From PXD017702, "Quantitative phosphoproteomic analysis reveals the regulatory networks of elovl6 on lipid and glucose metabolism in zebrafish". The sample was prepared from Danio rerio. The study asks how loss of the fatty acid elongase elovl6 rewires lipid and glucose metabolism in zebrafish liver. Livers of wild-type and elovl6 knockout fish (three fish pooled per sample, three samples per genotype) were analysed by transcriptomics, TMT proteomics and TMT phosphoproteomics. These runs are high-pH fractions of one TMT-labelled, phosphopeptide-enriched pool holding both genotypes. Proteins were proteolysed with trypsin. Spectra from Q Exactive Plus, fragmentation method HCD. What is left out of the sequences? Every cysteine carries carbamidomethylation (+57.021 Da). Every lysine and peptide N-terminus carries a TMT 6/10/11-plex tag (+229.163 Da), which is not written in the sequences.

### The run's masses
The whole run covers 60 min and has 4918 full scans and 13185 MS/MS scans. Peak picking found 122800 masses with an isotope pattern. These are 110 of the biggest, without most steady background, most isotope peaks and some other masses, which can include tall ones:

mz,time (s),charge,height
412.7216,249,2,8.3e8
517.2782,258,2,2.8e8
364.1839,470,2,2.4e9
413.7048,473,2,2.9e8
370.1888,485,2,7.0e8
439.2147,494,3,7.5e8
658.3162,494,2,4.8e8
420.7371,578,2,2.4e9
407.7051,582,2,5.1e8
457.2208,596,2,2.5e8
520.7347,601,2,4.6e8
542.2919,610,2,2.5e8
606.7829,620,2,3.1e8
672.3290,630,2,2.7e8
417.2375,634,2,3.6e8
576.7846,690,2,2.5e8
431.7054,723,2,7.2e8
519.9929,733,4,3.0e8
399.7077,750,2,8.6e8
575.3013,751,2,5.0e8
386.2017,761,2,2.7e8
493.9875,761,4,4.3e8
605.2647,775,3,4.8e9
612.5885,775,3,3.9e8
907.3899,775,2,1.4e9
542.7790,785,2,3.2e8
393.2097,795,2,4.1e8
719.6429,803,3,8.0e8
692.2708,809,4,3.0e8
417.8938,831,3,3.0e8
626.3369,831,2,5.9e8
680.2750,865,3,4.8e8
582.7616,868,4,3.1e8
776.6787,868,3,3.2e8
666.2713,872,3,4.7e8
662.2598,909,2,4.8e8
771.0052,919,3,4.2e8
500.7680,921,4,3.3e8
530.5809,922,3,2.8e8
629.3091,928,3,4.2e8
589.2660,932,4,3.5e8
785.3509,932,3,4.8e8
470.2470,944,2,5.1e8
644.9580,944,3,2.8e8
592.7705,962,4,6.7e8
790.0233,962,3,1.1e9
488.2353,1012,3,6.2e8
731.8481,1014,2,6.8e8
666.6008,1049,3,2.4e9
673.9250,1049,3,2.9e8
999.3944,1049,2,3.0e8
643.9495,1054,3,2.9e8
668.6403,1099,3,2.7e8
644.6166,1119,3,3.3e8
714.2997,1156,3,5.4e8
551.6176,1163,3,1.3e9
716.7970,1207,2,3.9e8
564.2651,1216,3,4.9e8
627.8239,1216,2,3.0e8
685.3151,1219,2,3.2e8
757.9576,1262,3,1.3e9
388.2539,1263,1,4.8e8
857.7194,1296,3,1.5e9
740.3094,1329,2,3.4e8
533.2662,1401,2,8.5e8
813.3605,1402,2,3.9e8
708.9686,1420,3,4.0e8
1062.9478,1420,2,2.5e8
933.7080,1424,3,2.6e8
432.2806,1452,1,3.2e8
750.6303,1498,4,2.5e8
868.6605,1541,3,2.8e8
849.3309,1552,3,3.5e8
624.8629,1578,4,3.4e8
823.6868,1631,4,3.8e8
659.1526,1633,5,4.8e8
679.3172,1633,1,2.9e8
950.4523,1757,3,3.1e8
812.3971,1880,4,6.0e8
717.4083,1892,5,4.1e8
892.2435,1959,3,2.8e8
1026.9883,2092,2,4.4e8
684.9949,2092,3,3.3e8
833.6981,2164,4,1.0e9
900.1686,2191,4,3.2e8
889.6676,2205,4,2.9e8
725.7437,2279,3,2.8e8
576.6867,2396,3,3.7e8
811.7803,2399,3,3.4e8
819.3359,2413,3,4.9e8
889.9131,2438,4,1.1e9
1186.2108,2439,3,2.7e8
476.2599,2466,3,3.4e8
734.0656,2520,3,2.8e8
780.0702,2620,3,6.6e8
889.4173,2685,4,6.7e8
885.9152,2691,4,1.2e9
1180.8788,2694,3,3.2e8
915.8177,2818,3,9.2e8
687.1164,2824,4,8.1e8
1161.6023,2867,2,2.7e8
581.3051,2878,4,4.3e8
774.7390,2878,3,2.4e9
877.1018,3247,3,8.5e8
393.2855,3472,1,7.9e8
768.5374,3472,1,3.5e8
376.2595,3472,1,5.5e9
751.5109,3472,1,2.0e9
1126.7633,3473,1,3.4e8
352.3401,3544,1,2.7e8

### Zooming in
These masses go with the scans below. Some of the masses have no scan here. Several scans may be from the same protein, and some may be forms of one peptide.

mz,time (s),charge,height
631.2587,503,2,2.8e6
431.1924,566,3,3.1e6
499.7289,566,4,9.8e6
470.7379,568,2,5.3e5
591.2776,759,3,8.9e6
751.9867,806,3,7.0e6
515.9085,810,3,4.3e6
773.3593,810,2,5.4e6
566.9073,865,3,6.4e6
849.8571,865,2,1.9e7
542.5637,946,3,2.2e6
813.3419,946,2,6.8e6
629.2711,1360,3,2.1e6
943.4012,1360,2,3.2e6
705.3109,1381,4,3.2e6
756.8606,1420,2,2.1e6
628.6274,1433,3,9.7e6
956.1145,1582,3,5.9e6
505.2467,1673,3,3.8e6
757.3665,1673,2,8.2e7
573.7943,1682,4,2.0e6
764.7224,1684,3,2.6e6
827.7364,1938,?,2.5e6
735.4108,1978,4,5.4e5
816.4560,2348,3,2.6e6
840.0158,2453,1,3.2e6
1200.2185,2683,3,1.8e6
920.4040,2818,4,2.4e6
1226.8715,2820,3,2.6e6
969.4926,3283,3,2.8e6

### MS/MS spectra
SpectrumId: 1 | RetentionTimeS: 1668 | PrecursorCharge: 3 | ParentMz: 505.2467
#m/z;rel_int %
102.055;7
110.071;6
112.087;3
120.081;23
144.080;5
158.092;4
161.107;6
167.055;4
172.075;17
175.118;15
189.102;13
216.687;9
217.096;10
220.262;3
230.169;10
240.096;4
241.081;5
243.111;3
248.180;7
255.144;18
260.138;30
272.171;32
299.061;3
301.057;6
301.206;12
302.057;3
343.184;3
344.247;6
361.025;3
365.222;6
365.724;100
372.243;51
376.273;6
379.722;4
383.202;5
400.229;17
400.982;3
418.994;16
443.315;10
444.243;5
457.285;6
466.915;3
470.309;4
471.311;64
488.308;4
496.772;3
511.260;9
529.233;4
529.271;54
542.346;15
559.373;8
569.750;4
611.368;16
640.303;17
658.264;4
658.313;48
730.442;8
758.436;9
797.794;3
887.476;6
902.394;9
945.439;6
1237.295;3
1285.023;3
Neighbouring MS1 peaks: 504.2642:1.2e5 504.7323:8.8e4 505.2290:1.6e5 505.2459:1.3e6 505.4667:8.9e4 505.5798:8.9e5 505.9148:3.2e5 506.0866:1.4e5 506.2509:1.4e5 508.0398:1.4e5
Call: AAVAS[Phospho]FEEQPR
How sure: near certain
Other contenders: n/a
Ion assignments:
102.055 immonium E
112.087 immonium R-NH3
120.081 immonium F
158.092 y1-NH3
175.118 y1
230.169 whole tag
255.144 y2-NH3
272.171 y2
301.206 b1
344.247 a2
372.243 b2
383.202 y3-NH3
400.229 y3
443.315 a3
471.311 b3
511.260 y4-H2O
529.271 y4
542.346 b4
611.368 b5-H3PO4
640.303 y5-H2O
658.313 y5
758.436 b6-H3PO4
887.476 b7-H3PO4
945.439 y8-H3PO4

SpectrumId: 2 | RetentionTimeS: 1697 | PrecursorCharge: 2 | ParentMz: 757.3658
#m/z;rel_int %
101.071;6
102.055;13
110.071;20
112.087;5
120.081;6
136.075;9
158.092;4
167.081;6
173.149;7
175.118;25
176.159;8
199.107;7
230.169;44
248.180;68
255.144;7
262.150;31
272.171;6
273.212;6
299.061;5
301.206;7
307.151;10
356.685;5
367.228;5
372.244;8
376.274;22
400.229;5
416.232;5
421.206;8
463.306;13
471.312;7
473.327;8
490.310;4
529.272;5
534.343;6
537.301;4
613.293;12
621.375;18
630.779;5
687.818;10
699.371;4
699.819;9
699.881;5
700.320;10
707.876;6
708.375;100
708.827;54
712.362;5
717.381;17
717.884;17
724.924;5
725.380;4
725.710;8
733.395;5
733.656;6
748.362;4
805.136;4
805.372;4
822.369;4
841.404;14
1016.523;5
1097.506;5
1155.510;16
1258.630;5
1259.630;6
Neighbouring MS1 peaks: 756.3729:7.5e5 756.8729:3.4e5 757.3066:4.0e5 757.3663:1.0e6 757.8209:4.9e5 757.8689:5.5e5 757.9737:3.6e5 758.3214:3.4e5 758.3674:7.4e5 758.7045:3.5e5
The same neutral mass as scan 1, in a different charge state and at about the same time. Recurring here: that scan's b1, b2, b3, y1, y2, y3 and y4.
Call: AAVAS[Phospho]FEEQPR
How sure: near certain
Other contenders: n/a
Ion assignments:
101.071 immonium Q
102.055 immonium E
112.087 immonium R-NH3
120.081 immonium F
158.092 y1-NH3
175.118 y1
230.169 whole tag
255.144 y2-NH3
272.171 y2
273.212 a1
301.206 b1
372.244 b2
400.229 y3
471.312 b3
529.272 y4
708.375 precursor-H3PO4^2
748.362 precursor-H2O^2
1016.523 b8-H3PO4

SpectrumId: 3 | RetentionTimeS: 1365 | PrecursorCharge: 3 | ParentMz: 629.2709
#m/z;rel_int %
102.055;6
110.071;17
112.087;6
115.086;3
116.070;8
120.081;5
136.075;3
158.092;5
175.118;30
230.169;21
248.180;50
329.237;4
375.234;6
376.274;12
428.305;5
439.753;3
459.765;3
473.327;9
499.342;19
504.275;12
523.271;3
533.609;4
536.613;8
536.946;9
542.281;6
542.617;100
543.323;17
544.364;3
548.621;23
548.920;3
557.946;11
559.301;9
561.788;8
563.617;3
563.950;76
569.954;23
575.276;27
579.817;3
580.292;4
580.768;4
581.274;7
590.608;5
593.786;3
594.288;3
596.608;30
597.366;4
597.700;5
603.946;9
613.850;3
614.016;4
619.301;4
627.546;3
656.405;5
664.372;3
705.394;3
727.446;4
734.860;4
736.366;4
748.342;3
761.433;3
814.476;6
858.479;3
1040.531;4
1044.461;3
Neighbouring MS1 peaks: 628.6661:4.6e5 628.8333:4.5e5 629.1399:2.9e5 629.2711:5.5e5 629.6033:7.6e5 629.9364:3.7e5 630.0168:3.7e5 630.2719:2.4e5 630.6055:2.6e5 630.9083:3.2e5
Call: T[Phospho]LSRGM[Oxidation]S[Phospho]EDESLR
How sure: toss-up
Other contenders: TLS[Phospho]RGM[Oxidation]S[Phospho]EDESLR, long shot; T[Phospho]LS[Phospho]RGM[Oxidation]SEDESLR, long shot
Ion assignments under the best match:
102.055 immonium E
112.087 immonium R-NH3
158.092 y1-NH3
175.118 y1
230.169 whole tag
375.234 y3
504.275 y4
596.608 precursor-H3PO4^3
619.301 y5
748.342 y6

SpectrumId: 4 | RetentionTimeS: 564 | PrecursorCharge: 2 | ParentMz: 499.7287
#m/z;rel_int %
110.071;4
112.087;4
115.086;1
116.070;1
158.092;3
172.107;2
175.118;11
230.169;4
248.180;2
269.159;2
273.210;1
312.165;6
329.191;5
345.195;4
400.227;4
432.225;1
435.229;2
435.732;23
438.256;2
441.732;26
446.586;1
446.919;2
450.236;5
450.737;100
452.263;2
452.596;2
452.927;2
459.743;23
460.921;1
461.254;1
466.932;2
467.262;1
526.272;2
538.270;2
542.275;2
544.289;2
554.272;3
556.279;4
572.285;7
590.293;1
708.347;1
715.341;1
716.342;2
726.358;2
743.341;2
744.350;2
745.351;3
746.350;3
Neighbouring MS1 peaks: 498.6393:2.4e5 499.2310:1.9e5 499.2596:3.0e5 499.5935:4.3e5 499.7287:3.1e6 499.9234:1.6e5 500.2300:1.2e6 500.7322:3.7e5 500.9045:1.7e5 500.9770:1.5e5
Call: DSS[Phospho]APGR
How sure: very likely
Other contenders: n/a
Ion assignments:
112.087 immonium R-NH3
158.092 y1-NH3
175.118 y1
230.169 whole tag
312.165 y3-NH3
329.191 y3
345.195 b1
400.227 y4
432.225 b2
450.737 precursor-H3PO4^2
556.279 y6-H3PO4
572.285 b4-H3PO4
726.358 b6-H3PO4

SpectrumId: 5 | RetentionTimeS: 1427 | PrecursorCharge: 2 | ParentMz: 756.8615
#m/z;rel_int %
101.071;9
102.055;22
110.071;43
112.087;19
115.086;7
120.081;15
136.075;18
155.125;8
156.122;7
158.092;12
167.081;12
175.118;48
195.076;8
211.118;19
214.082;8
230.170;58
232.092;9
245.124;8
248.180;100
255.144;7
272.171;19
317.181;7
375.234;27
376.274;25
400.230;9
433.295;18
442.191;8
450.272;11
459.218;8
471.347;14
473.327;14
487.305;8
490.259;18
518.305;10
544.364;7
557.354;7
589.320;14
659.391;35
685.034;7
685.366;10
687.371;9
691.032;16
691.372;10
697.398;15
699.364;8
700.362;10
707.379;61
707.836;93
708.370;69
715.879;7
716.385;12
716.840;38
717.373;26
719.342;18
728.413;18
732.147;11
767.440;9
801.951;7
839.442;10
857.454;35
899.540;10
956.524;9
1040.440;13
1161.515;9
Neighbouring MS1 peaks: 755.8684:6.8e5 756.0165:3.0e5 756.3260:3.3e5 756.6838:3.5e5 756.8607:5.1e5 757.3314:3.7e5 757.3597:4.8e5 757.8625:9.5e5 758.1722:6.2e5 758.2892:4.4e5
Call: no peptide assigned

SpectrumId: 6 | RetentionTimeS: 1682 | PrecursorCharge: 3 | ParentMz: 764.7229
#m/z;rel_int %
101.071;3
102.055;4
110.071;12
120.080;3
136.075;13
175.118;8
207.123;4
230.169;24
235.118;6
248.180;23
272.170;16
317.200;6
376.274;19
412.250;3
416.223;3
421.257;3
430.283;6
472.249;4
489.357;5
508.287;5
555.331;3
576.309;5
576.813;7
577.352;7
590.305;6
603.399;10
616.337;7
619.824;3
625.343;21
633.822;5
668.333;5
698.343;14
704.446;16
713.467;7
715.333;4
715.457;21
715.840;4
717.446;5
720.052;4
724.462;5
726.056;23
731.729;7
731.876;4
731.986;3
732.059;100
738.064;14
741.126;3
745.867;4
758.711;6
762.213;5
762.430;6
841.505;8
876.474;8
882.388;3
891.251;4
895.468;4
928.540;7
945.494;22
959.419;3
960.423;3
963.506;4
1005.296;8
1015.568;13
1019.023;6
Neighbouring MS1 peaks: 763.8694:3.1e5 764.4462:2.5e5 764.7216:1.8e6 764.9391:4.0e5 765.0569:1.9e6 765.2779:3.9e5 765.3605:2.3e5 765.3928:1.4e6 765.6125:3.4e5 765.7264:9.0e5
Call: SLFGQNS[Phospho]PHSSHTNLK
How sure: near certain
Other contenders: n/a
Ion assignments:
101.071 immonium Q
110.071 immonium H
120.080 immonium F
207.123 int PH-CO
230.169 whole tag
235.118 int PH
317.200 b1
376.274 y1
412.250 y5-H2O^2
421.257 y5^2
430.283 b2
489.357 y2
508.287 y7^2
576.813 y8^2
577.352 b3
590.305 b9-H3PO4^2
603.399 y3
616.337 y9-H2O^2
625.343 y9^2
633.822 b10-H3PO4^2
704.446 y4
732.059 precursor-H3PO4^3
745.867 b12-H3PO4^2
758.711 precursor-H2O^3
762.430 b5
841.505 y5
876.474 b6
928.540 y6
945.494 b7-H3PO4
1015.568 y7

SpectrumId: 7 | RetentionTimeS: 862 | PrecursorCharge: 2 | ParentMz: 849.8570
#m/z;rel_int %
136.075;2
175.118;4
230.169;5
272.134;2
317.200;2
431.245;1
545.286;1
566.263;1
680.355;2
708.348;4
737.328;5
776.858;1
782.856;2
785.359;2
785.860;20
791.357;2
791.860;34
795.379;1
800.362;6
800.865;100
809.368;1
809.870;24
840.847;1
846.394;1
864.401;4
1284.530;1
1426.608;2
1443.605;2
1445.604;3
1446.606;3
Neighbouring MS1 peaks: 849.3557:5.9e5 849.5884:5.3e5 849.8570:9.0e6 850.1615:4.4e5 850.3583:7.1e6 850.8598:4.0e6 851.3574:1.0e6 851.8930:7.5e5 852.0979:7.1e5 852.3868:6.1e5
Call: SGGGGYSS[Phospho]GGGGGYNR
How sure: very likely
Other contenders: n/a
Ion assignments:
136.075 immonium Y
175.118 y1
230.169 whole tag
272.134 y2-NH3
317.200 b1
431.245 b3
545.286 b5
566.263 y5
680.355 a6
708.348 b6
737.328 y8
795.379 b7
800.865 precursor-H3PO4^2
840.847 precursor-H2O^2
864.401 b8-H3PO4
1284.530 y15-H3PO4
1426.608 b15-H3PO4

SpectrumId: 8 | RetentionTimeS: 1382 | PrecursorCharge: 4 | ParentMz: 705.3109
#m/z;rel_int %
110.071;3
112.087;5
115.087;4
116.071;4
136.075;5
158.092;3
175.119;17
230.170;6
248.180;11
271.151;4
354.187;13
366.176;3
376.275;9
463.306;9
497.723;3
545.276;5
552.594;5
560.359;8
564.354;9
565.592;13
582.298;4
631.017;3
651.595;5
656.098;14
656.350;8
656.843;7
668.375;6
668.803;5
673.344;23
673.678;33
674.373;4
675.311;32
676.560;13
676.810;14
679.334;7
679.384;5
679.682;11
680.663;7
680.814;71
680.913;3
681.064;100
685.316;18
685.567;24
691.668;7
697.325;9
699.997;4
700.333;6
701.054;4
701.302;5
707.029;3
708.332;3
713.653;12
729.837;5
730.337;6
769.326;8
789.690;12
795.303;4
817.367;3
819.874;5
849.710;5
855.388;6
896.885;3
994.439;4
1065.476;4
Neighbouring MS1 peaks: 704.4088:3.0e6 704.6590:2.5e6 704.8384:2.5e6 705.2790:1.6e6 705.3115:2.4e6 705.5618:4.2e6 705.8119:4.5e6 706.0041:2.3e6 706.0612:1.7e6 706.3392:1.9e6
Call: unassigned

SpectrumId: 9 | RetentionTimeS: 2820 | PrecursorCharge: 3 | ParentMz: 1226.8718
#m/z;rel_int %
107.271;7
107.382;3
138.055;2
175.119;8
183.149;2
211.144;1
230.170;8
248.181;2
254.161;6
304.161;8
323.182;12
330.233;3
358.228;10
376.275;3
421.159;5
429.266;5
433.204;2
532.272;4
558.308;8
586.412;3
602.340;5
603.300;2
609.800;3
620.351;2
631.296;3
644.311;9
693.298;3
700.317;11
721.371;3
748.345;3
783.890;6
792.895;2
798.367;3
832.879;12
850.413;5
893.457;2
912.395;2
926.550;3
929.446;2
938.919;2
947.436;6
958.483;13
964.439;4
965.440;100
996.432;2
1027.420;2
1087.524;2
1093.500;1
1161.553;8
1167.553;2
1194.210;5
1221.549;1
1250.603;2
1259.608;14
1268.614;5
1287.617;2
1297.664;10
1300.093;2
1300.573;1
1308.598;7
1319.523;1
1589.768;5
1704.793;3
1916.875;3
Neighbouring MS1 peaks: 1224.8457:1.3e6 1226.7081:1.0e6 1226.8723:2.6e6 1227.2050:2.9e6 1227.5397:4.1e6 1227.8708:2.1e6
Call: QAEYEDPRS[Phospho]PLS[Phospho]PDDYEPLEPISEVEER
How sure: near certain
Other contenders: n/a
Ion assignments:
175.119 y1
183.149 int PL-CO
211.144 int PL
230.170 whole tag
254.161 int PR
304.161 y2
330.233 a1
358.228 b1
421.159 int PRS[Phospho]
429.266 b2
433.204 y3
532.272 y4
558.308 b3
609.800 b8^2
631.296 int PRS[Phospho]PL
644.311 b9-H3PO4^2
693.298 b9^2
721.371 b4
748.345 y6
798.367 b11^2
832.879 b12-H3PO4^2
850.413 b5
938.919 b14-H3PO4^2
947.436 b6-H2O
958.483 y8
965.440 b6
996.432 b15-H3PO4^2
1087.524 y9
1194.210 precursor-H3PO4^3
1287.617 b9-H3PO4
1297.664 y11
1308.598 y22-H3PO4^2
1589.768 y13
1704.793 y14
1916.875 y16

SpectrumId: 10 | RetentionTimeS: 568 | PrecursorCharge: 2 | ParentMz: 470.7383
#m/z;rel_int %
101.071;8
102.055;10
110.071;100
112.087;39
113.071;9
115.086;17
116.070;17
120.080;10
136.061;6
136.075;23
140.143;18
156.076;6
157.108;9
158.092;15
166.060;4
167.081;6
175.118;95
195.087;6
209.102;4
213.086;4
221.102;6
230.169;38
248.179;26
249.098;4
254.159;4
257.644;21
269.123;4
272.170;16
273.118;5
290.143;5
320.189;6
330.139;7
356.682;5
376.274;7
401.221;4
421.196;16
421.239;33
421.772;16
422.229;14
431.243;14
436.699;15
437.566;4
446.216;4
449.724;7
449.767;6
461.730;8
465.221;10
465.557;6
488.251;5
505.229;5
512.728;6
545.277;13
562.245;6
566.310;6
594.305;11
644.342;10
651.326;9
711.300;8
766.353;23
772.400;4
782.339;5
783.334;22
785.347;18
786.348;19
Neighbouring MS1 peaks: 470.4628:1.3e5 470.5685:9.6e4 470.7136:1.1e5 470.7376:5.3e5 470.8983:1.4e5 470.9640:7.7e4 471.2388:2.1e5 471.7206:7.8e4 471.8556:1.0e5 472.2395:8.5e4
Call: GSGYGDR
How sure: long shot
Other contenders: n/a
Ion assignments:
112.087 immonium R-NH3
136.075 immonium Y
157.108 y1-H2O
158.092 y1-NH3
175.118 y1
230.169 whole tag
273.118 y2-NH3
290.143 y2
330.139 y3-NH3
431.243 b3
461.730 precursor-H2O^2
566.310 a4
594.305 b4
651.326 b5
766.353 b6

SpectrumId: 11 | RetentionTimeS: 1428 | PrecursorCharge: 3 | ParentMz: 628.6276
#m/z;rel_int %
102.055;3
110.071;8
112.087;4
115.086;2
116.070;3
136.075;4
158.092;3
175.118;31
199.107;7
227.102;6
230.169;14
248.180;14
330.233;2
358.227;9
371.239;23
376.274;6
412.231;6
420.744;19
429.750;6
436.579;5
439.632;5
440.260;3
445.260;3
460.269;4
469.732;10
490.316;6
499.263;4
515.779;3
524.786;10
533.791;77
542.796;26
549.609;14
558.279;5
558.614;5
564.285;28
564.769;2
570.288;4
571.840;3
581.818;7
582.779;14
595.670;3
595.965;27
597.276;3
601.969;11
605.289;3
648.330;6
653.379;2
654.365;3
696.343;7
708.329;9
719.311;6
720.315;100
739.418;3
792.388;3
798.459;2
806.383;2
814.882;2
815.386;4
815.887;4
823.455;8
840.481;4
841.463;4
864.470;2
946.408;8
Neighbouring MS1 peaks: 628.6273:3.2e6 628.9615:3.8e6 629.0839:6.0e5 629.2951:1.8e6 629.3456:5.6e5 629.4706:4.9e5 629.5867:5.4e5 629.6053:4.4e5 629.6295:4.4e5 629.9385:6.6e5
Call: QSCDPEPFRS[Phospho]PVR
How sure: near certain
Other contenders: n/a
Ion assignments:
102.055 immonium E
112.087 immonium R-NH3
158.092 y1-NH3
175.118 y1
199.107 int PE-CO
227.102 int PE
230.169 whole tag
330.233 a1
358.227 b1
371.239 y3
420.744 y7-H3PO4^2
440.260 y4-H3PO4
445.260 b2
469.732 y7^2
533.791 y9-H3PO4^2
582.779 y9^2
595.965 precursor-H3PO4^3
605.289 b3
708.329 b10-H3PO4^2
720.315 b4
806.383 b12-H3PO4^2
840.481 y7-H3PO4
946.408 b6

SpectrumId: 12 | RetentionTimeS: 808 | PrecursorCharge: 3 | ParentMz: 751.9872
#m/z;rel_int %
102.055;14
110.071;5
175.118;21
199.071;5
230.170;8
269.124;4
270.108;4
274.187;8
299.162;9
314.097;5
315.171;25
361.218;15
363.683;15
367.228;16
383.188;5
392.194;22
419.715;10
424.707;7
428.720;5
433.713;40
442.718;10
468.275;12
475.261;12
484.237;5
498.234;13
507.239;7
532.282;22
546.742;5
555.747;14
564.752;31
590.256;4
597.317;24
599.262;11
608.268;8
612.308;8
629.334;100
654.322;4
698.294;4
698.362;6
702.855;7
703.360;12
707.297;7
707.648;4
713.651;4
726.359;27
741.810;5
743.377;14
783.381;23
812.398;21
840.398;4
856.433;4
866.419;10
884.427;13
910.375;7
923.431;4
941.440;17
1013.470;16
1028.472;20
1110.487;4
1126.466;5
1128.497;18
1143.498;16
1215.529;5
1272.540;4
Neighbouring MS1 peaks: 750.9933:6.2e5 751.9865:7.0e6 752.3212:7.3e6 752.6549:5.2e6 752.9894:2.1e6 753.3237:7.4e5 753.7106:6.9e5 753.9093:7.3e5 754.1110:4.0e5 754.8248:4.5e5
Call: HTEEGTEDSES[Phospho]NPGNSVR
How sure: near certain
Other contenders: n/a
Ion assignments:
102.055 immonium E
110.071 immonium H
175.118 y1
230.170 whole tag
269.124 int NPG
274.187 y2
299.162 b3^2
315.171 y6^2
361.218 y3
363.683 b4^2
367.228 b1
383.188 b5-H2O^2
392.194 b5^2
433.713 b6-H2O^2
442.718 b6^2
468.275 b2
475.261 y4
498.234 b7-H2O^2
507.239 b7^2
532.282 y5
555.747 b8-H2O^2
564.752 b8^2
597.317 b3
599.262 b9-H2O^2
608.268 b9^2
612.308 y6-NH3
629.334 y6
698.362 a4
707.297 b11-H3PO4^2
726.359 b4
743.377 y7
783.381 b5
812.398 y8-H3PO4
856.433 a6
866.419 b6-H2O
884.427 b6
910.375 y8
941.440 y9-H3PO4
1013.470 b7
1028.472 y10-H3PO4
1110.487 b8-H2O
1128.497 b8
1143.498 y11-H3PO4
1215.529 b9
1272.540 y12-H3PO4

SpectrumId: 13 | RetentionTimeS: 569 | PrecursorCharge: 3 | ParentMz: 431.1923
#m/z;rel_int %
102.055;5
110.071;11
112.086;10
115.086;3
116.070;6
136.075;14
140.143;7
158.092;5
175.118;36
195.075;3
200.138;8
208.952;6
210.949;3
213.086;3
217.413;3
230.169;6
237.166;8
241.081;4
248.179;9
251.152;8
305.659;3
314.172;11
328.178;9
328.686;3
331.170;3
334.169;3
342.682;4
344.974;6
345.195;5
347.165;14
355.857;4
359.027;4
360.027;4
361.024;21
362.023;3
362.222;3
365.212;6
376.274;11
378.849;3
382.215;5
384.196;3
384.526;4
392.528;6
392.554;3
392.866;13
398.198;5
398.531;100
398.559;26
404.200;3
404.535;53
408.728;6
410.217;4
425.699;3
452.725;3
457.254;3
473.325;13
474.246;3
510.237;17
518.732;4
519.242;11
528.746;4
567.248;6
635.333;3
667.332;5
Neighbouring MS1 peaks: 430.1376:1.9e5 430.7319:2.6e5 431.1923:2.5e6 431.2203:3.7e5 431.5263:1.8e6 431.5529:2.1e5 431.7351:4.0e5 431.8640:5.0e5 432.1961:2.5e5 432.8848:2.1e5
Call: DRGS[Phospho]GYGDR
How sure: near certain
Other contenders: n/a
Ion assignments:
112.086 immonium R-NH3
136.075 immonium Y
158.092 y1-NH3
175.118 y1
230.169 whole tag
251.152 b2^2
314.172 b4-H3PO4^2
342.682 b5-H3PO4^2
345.195 b1
347.165 y3
398.531 precursor-H3PO4^3
452.725 b7-H3PO4^2
567.248 y5

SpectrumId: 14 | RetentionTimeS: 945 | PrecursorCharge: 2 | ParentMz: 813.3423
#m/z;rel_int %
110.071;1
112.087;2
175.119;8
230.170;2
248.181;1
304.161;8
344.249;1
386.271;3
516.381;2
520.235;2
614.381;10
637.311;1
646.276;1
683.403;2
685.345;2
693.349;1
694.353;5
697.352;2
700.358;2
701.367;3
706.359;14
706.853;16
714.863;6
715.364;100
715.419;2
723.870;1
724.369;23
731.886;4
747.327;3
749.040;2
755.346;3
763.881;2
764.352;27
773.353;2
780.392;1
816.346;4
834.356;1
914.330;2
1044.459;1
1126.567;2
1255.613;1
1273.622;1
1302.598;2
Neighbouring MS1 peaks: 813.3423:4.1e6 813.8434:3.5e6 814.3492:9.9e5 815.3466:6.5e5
Call: RLDS[Phospho]TGS[Phospho]SEER
How sure: very likely
Other contenders: RLDS[Phospho]T[Phospho]GSSEER, long shot; RLDS[Phospho]TGSS[Phospho]EER, long shot
Ion assignments under the best match:
112.087 immonium R-NH3
175.119 y1
230.170 whole tag
304.161 y2
386.271 b1
520.235 y4
614.381 b3
646.276 y6-H3PO4
683.403 b4-H3PO4
747.327 y7-H3PO4
764.352 precursor-H3PO4^2
914.330 y8-H3PO4

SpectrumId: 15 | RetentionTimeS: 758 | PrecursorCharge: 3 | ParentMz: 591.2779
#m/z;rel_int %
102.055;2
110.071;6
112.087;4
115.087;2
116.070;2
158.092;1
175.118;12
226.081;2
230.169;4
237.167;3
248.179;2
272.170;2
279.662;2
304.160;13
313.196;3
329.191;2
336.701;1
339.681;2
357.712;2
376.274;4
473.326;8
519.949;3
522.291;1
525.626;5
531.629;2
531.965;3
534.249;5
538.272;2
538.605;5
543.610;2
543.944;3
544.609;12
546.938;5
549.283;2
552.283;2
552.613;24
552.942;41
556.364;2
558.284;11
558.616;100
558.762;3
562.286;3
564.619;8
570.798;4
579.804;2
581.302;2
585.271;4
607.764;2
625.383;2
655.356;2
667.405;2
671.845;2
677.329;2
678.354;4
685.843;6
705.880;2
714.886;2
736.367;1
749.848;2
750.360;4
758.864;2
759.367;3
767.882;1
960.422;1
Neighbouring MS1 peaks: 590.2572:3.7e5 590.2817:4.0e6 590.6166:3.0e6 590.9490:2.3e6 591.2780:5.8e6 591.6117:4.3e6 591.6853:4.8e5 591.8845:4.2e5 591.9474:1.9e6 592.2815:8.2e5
Call: GRDRLS[Phospho]EDTEER
How sure: very likely
Other contenders: GRDRLSEDT[Phospho]EER, long shot
Ion assignments under the best match:
102.055 immonium E
112.087 immonium R-NH3
158.092 y1-NH3
175.118 y1
230.169 whole tag
279.662 b3^2
304.160 y2
357.712 b4^2
534.249 y4
558.616 precursor-H3PO4^3
558.762 y9-H3PO4^2
570.798 b8-H3PO4^2
585.271 precursor-H2O^3
685.843 b10-H3PO4^2
750.360 b11-H3PO4^2
960.422 y8-H3PO4

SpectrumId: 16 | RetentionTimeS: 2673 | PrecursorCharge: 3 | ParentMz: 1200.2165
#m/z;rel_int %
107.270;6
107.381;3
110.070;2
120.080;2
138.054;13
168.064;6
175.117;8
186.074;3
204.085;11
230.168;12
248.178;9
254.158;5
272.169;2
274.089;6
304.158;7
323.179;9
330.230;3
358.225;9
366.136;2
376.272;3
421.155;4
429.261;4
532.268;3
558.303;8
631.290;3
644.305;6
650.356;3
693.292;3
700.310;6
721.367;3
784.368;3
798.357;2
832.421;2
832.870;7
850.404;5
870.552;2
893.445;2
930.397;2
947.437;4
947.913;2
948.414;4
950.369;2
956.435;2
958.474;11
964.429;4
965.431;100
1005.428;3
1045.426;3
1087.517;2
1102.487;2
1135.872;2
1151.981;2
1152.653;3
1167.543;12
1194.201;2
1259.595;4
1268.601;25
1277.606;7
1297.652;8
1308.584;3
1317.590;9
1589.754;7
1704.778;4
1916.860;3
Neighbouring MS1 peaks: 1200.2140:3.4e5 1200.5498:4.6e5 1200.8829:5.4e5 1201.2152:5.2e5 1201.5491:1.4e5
Compared with scan 9, this peptide measures about 79.97 Da lighter. The peaks in common include scan 9's y2, y4, y8, y9, y11, y13, y14 and y16.
Call: QAEYEDPRS[Phospho]PLSPDDYEPLEPISEVEER
How sure: near certain
Other contenders: n/a
Ion assignments:
175.117 y1
230.168 whole tag
254.158 int PR
304.158 y2
330.230 a1
358.225 b1
421.155 int PRS[Phospho]
429.261 b2
532.268 y4
558.303 b3
631.290 int PRS[Phospho]PL
644.305 b9-H3PO4^2
693.292 b9^2
721.367 b4
798.357 b11^2
832.870 b12-H2O^2
850.404 b5
947.913 b14^2
948.414 b14^2 13C
956.435 b15-H3PO4^2
958.474 y8
965.431 b6
1005.428 b15^2
1087.517 y9
1102.487 b17-H3PO4^2
1167.543 precursor-H3PO4^3
1194.201 precursor-H2O^3
1268.601 y22-H3PO4^2
1297.652 y11
1308.584 y22-H2O^2
1317.590 y22^2
1589.754 y13
1704.778 y14
1916.860 y16

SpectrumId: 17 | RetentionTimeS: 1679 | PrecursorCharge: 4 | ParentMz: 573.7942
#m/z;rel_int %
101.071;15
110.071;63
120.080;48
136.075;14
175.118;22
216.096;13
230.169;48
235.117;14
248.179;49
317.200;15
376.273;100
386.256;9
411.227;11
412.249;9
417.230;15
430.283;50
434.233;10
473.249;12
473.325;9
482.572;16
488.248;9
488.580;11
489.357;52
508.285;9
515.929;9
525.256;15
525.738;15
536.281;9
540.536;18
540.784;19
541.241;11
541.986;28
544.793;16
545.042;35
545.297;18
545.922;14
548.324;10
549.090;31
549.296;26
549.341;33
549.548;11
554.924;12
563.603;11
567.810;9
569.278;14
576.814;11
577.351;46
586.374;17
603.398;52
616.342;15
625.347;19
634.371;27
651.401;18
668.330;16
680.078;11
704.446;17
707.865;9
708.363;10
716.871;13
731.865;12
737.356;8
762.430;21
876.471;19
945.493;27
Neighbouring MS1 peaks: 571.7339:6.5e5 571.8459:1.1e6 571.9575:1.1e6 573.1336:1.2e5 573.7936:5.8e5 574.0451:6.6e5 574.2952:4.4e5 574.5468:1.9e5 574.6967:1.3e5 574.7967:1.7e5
The same neutral mass as scan 6, in a different charge state and at about the same time. Shared peaks include that scan's b6, y1, y2, y3, y4, y7^2, y8^2 and y9^2.
Call: SLFGQNS[Phospho]PHSSHTNLK
How sure: near certain
Other contenders: n/a
Ion assignments:
101.071 immonium Q
110.071 immonium H
120.080 immonium F
216.096 int TN
230.169 whole tag
235.117 int PH
317.200 b1
376.273 y1
412.249 y5-H2O^2
417.230 y9^3
430.283 b2
489.357 y2
508.285 y7^2
549.296 precursor-H3PO4^4
549.548 precursor-H3PO4^4 13C
567.810 y8-H2O^2
576.814 y8^2
577.351 b3
586.374 y3-NH3
603.398 y3
616.342 y9-H2O^2
625.347 y9^2
634.371 b4
704.446 y4
716.871 y11-H3PO4^2
762.430 b5
876.471 b6
945.493 b7-H3PO4

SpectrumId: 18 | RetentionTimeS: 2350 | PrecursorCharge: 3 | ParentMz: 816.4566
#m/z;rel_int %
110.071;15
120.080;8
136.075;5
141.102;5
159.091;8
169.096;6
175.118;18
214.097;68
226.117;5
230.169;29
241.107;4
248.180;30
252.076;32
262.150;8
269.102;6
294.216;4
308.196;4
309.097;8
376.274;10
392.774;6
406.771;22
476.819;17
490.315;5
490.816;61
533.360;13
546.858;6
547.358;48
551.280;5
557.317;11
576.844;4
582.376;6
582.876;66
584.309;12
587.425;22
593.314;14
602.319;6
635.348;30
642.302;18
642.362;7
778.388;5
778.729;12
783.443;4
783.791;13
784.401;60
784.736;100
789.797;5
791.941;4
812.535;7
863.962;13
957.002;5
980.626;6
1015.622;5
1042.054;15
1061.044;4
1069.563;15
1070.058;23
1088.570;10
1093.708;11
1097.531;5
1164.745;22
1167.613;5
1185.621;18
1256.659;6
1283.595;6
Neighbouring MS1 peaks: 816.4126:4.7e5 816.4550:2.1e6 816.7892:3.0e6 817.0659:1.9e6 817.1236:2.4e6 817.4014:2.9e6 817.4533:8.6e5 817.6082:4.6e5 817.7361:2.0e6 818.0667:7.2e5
Call: KPQPAIAPPLSSS[Phospho]PLYSR
How sure: toss-up
Other contenders: KPQPAIAPPLS[Phospho]SSPLYSR, long shot; KPQPAIAPPLSS[Phospho]SPLYSR, long shot
Ion assignments under the best match:
136.075 immonium Y
141.102 int PA-CO
169.096 int PA
175.118 y1
226.117 int PQ
230.169 whole tag
262.150 y2
294.216 b1^2
308.196 int PPL
406.771 b3^2
490.816 b5^2
547.358 b6^2
582.876 b7^2
587.425 b1
593.314 y11-H3PO4^2
635.348 y5
642.302 y11^2
783.791 precursor-H3PO4^3
812.535 b3
980.626 b5
1088.570 y10-H3PO4
1093.708 b6
1164.745 b7
1185.621 y11-H3PO4
1256.659 y12-H3PO4
1283.595 y11

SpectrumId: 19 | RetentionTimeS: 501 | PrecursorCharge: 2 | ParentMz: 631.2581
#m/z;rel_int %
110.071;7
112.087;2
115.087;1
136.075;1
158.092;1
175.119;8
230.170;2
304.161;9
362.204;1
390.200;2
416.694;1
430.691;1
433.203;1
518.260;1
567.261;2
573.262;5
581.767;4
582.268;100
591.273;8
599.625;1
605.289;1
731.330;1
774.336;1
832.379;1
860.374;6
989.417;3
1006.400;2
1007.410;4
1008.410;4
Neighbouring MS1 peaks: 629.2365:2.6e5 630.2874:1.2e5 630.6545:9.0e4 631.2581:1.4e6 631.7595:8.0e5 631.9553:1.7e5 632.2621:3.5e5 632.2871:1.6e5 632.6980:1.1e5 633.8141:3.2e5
Call: CQSGS[Phospho]EER
How sure: very likely
Other contenders: n/a
Ion assignments:
112.087 immonium R-NH3
158.092 y1-NH3
175.119 y1
230.170 whole tag
304.161 y2
362.204 a1
390.200 b1
433.203 y3
518.260 b2
582.268 precursor-H3PO4^2
605.289 b3
731.330 b5-H3PO4
774.336 y7-H3PO4
860.374 b6-H3PO4
989.417 b7-H3PO4

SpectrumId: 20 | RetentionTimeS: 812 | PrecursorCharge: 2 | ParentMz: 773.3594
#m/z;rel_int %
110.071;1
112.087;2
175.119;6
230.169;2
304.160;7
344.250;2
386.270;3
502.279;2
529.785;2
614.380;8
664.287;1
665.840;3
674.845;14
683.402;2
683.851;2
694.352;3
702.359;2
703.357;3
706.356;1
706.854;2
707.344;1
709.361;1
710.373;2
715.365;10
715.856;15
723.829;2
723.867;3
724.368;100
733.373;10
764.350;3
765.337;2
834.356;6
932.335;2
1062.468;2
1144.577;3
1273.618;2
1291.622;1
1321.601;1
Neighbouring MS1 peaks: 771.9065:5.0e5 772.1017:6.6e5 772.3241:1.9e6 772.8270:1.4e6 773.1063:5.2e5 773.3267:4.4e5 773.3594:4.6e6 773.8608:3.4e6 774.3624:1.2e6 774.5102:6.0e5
Against scan 14, this peptide measures about 79.97 Da lighter. Shared peaks include that scan's b1, b3, y1 and y2.
Call: RLDS[Phospho]TGSSEER
How sure: near certain
Other contenders: n/a
Ion assignments:
112.087 immonium R-NH3
175.119 y1
230.169 whole tag
304.160 y2
386.270 b1
614.380 b3
664.287 y6
683.402 b4-H3PO4
724.368 precursor-H3PO4^2
764.350 precursor-H2O^2
765.337 y7
834.356 y8-H3PO4
932.335 y8
1062.468 y10-H3PO4
1144.577 b9-H3PO4
1273.618 b10-H3PO4

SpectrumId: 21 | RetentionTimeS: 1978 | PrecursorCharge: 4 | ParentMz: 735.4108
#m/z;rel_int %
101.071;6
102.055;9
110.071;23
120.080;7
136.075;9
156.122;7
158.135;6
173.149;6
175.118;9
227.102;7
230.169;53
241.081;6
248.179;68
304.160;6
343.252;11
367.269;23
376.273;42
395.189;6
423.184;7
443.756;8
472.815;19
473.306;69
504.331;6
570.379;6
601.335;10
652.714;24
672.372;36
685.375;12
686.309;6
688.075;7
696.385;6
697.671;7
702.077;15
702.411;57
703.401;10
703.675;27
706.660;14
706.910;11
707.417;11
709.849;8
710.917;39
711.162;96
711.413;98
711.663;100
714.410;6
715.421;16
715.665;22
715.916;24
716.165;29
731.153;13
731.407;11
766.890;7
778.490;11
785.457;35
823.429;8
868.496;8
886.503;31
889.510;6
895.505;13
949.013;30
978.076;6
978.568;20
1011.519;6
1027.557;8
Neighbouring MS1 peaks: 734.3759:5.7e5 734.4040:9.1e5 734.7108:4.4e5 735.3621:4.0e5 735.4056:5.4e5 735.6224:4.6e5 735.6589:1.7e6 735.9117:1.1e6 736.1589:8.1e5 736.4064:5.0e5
Call: IEEALTPESSPSKS[Phospho]PNKK
How sure: long shot
Other contenders: IEEALTPESS[Phospho]PSKSPNKK, long shot; IEEALTPES[Phospho]SPSKSPNKK, long shot; IEEALTPESSPS[Phospho]KSPNKK, long shot
Ion assignments under the best match:
102.055 immonium E
230.169 whole tag
343.252 b1
367.269 y2^2
376.273 y1
472.815 y4^2
601.335 b3
672.372 b4
710.917 precursor-H3PO4^4
711.162 precursor-H3PO4^4 13C
711.413 precursor-H3PO4^4 13C2
711.663 precursor-H3PO4^4 13C3
731.153 precursor-NH3^4
731.407 precursor-NH3^4 13C
785.457 b5
868.496 b6-H2O
886.503 b6
949.013 b14-H3PO4^2
978.076 y12-H3PO4^2

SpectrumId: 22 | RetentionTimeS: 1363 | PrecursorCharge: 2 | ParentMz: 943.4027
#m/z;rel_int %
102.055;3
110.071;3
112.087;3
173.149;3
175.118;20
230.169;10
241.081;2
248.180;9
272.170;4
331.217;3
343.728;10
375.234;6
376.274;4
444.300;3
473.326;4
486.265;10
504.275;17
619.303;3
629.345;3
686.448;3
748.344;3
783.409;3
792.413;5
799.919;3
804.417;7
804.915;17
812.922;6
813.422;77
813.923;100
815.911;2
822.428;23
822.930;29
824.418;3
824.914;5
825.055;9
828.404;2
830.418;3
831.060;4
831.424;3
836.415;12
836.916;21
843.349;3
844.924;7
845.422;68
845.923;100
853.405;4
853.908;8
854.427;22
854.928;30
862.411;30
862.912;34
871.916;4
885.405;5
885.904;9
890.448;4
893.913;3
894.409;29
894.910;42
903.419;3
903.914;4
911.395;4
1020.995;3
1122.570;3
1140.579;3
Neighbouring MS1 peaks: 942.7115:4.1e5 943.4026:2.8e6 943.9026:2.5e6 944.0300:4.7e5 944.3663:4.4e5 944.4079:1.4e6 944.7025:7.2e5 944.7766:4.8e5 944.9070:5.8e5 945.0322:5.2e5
Call: TLS[Phospho]RGM[Oxidation]S[Phospho]EDESLR
How sure: very likely
Other contenders: n/a
Ion assignments:
102.055 immonium E
112.087 immonium R-NH3
175.118 y1
230.169 whole tag
331.217 b1
375.234 y3
444.300 b2
486.265 y4-H2O
504.275 y4
619.303 y5
748.344 y6
824.418 b5
894.409 precursor-H3PO4^2
894.910 precursor-H3PO4^2 13C
911.395 precursor-CH4SO^2

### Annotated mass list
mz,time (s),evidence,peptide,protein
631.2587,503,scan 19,CQSGS[Phospho]EER,rsrc2
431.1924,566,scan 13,DRGS[Phospho]GYGDR,cirbpa
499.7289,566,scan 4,DSS[Phospho]APGR,depdc5
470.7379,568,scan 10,GSGYGDR (only a guess),"cirbpa, if the peptide is right"
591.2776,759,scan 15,GRDRLS[Phospho]EDTEER (site uncertain),rsrc2
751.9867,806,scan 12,HTEEGTEDSES[Phospho]NPGNSVR,mynn
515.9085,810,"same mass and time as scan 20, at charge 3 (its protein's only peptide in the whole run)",RLDS[Phospho]TGSSEER,bod1l1 (rests on one peptide)
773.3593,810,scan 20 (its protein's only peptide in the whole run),RLDS[Phospho]TGSSEER,bod1l1 (rests on one peptide)
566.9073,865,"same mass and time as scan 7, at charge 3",SGGGGYSS[Phospho]GGGGGYNR,cirbpa
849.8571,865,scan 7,SGGGGYSS[Phospho]GGGGGYNR,cirbpa
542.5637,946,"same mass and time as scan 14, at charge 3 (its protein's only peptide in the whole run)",RLDS[Phospho]TGS[Phospho]SEER (site uncertain),bod1l1 (rests on one peptide)
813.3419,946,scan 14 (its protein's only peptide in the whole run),RLDS[Phospho]TGS[Phospho]SEER (site uncertain),bod1l1 (rests on one peptide)
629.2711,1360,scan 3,T[Phospho]LSRGM[Oxidation]S[Phospho]EDESLR (site uncertain),Uncharacterized protein si:ch1073-456m8.1 (A0A8M3AX92)
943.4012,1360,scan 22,TLS[Phospho]RGM[Oxidation]S[Phospho]EDESLR,Uncharacterized protein si:ch1073-456m8.1 (A0A8M3AX92)
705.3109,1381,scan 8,unknown,-
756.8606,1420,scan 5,unknown,-
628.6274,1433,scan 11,QSCDPEPFRS[Phospho]PVR,dbnlb
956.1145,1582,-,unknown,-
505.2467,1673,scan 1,AAVAS[Phospho]FEEQPR,dbnlb
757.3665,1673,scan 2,AAVAS[Phospho]FEEQPR,dbnlb
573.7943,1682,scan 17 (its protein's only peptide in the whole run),SLFGQNS[Phospho]PHSSHTNLK,si:ch211-152p11.4 (rests on one peptide)
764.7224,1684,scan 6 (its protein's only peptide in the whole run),SLFGQNS[Phospho]PHSSHTNLK,si:ch211-152p11.4 (rests on one peptide)
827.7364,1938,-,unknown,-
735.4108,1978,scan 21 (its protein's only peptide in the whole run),IEEALTPESSPSKS[Phospho]PNKK (site uncertain),add3a (rests on one peptide)
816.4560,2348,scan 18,KPQPAIAPPLSSS[Phospho]PLYSR (site uncertain),depdc5
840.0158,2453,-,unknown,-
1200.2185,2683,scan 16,QAEYEDPRS[Phospho]PLSPDDYEPLEPISEVEER,mynn
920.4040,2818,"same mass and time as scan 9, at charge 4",QAEYEDPRS[Phospho]PLS[Phospho]PDDYEPLEPISEVEER,mynn
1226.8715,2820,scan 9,QAEYEDPRS[Phospho]PLS[Phospho]PDDYEPLEPISEVEER,mynn
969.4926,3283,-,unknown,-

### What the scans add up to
- Scans 1, 2 and 11: 2 peptides of Drebrin-like b (dbnlb, F1QIB3). These scans cover residues 327-339 and 346-356 of its 476 residues.
- Scans 4 and 18: 2 peptides of GATOR1 complex protein DEPDC5 isoform X1 (depdc5, A0A8M9QKY4). These scans cover residues 580-586 and 828-845 of its 1614 residues.
- Scans 7 and 13: 2 peptides of Cold-inducible RNA-binding protein A (cirbpa, Q566W6). These scans cover residues 146-170 of its 185 residues. Scan 10 may belong here too.
- Scans 9, 12 and 16: 2 peptides of Myoneurin (mynn, Q7ZVR6). These scans cover residues 129-156 and 401-418 of its 810 residues.
- Scans 15 and 19: 2 peptides of Arginine/serine-rich coiled-coil protein 2 (rsrc2, Q6NWI1). These scans cover residues 71-78 and 85-96 of its 407 residues.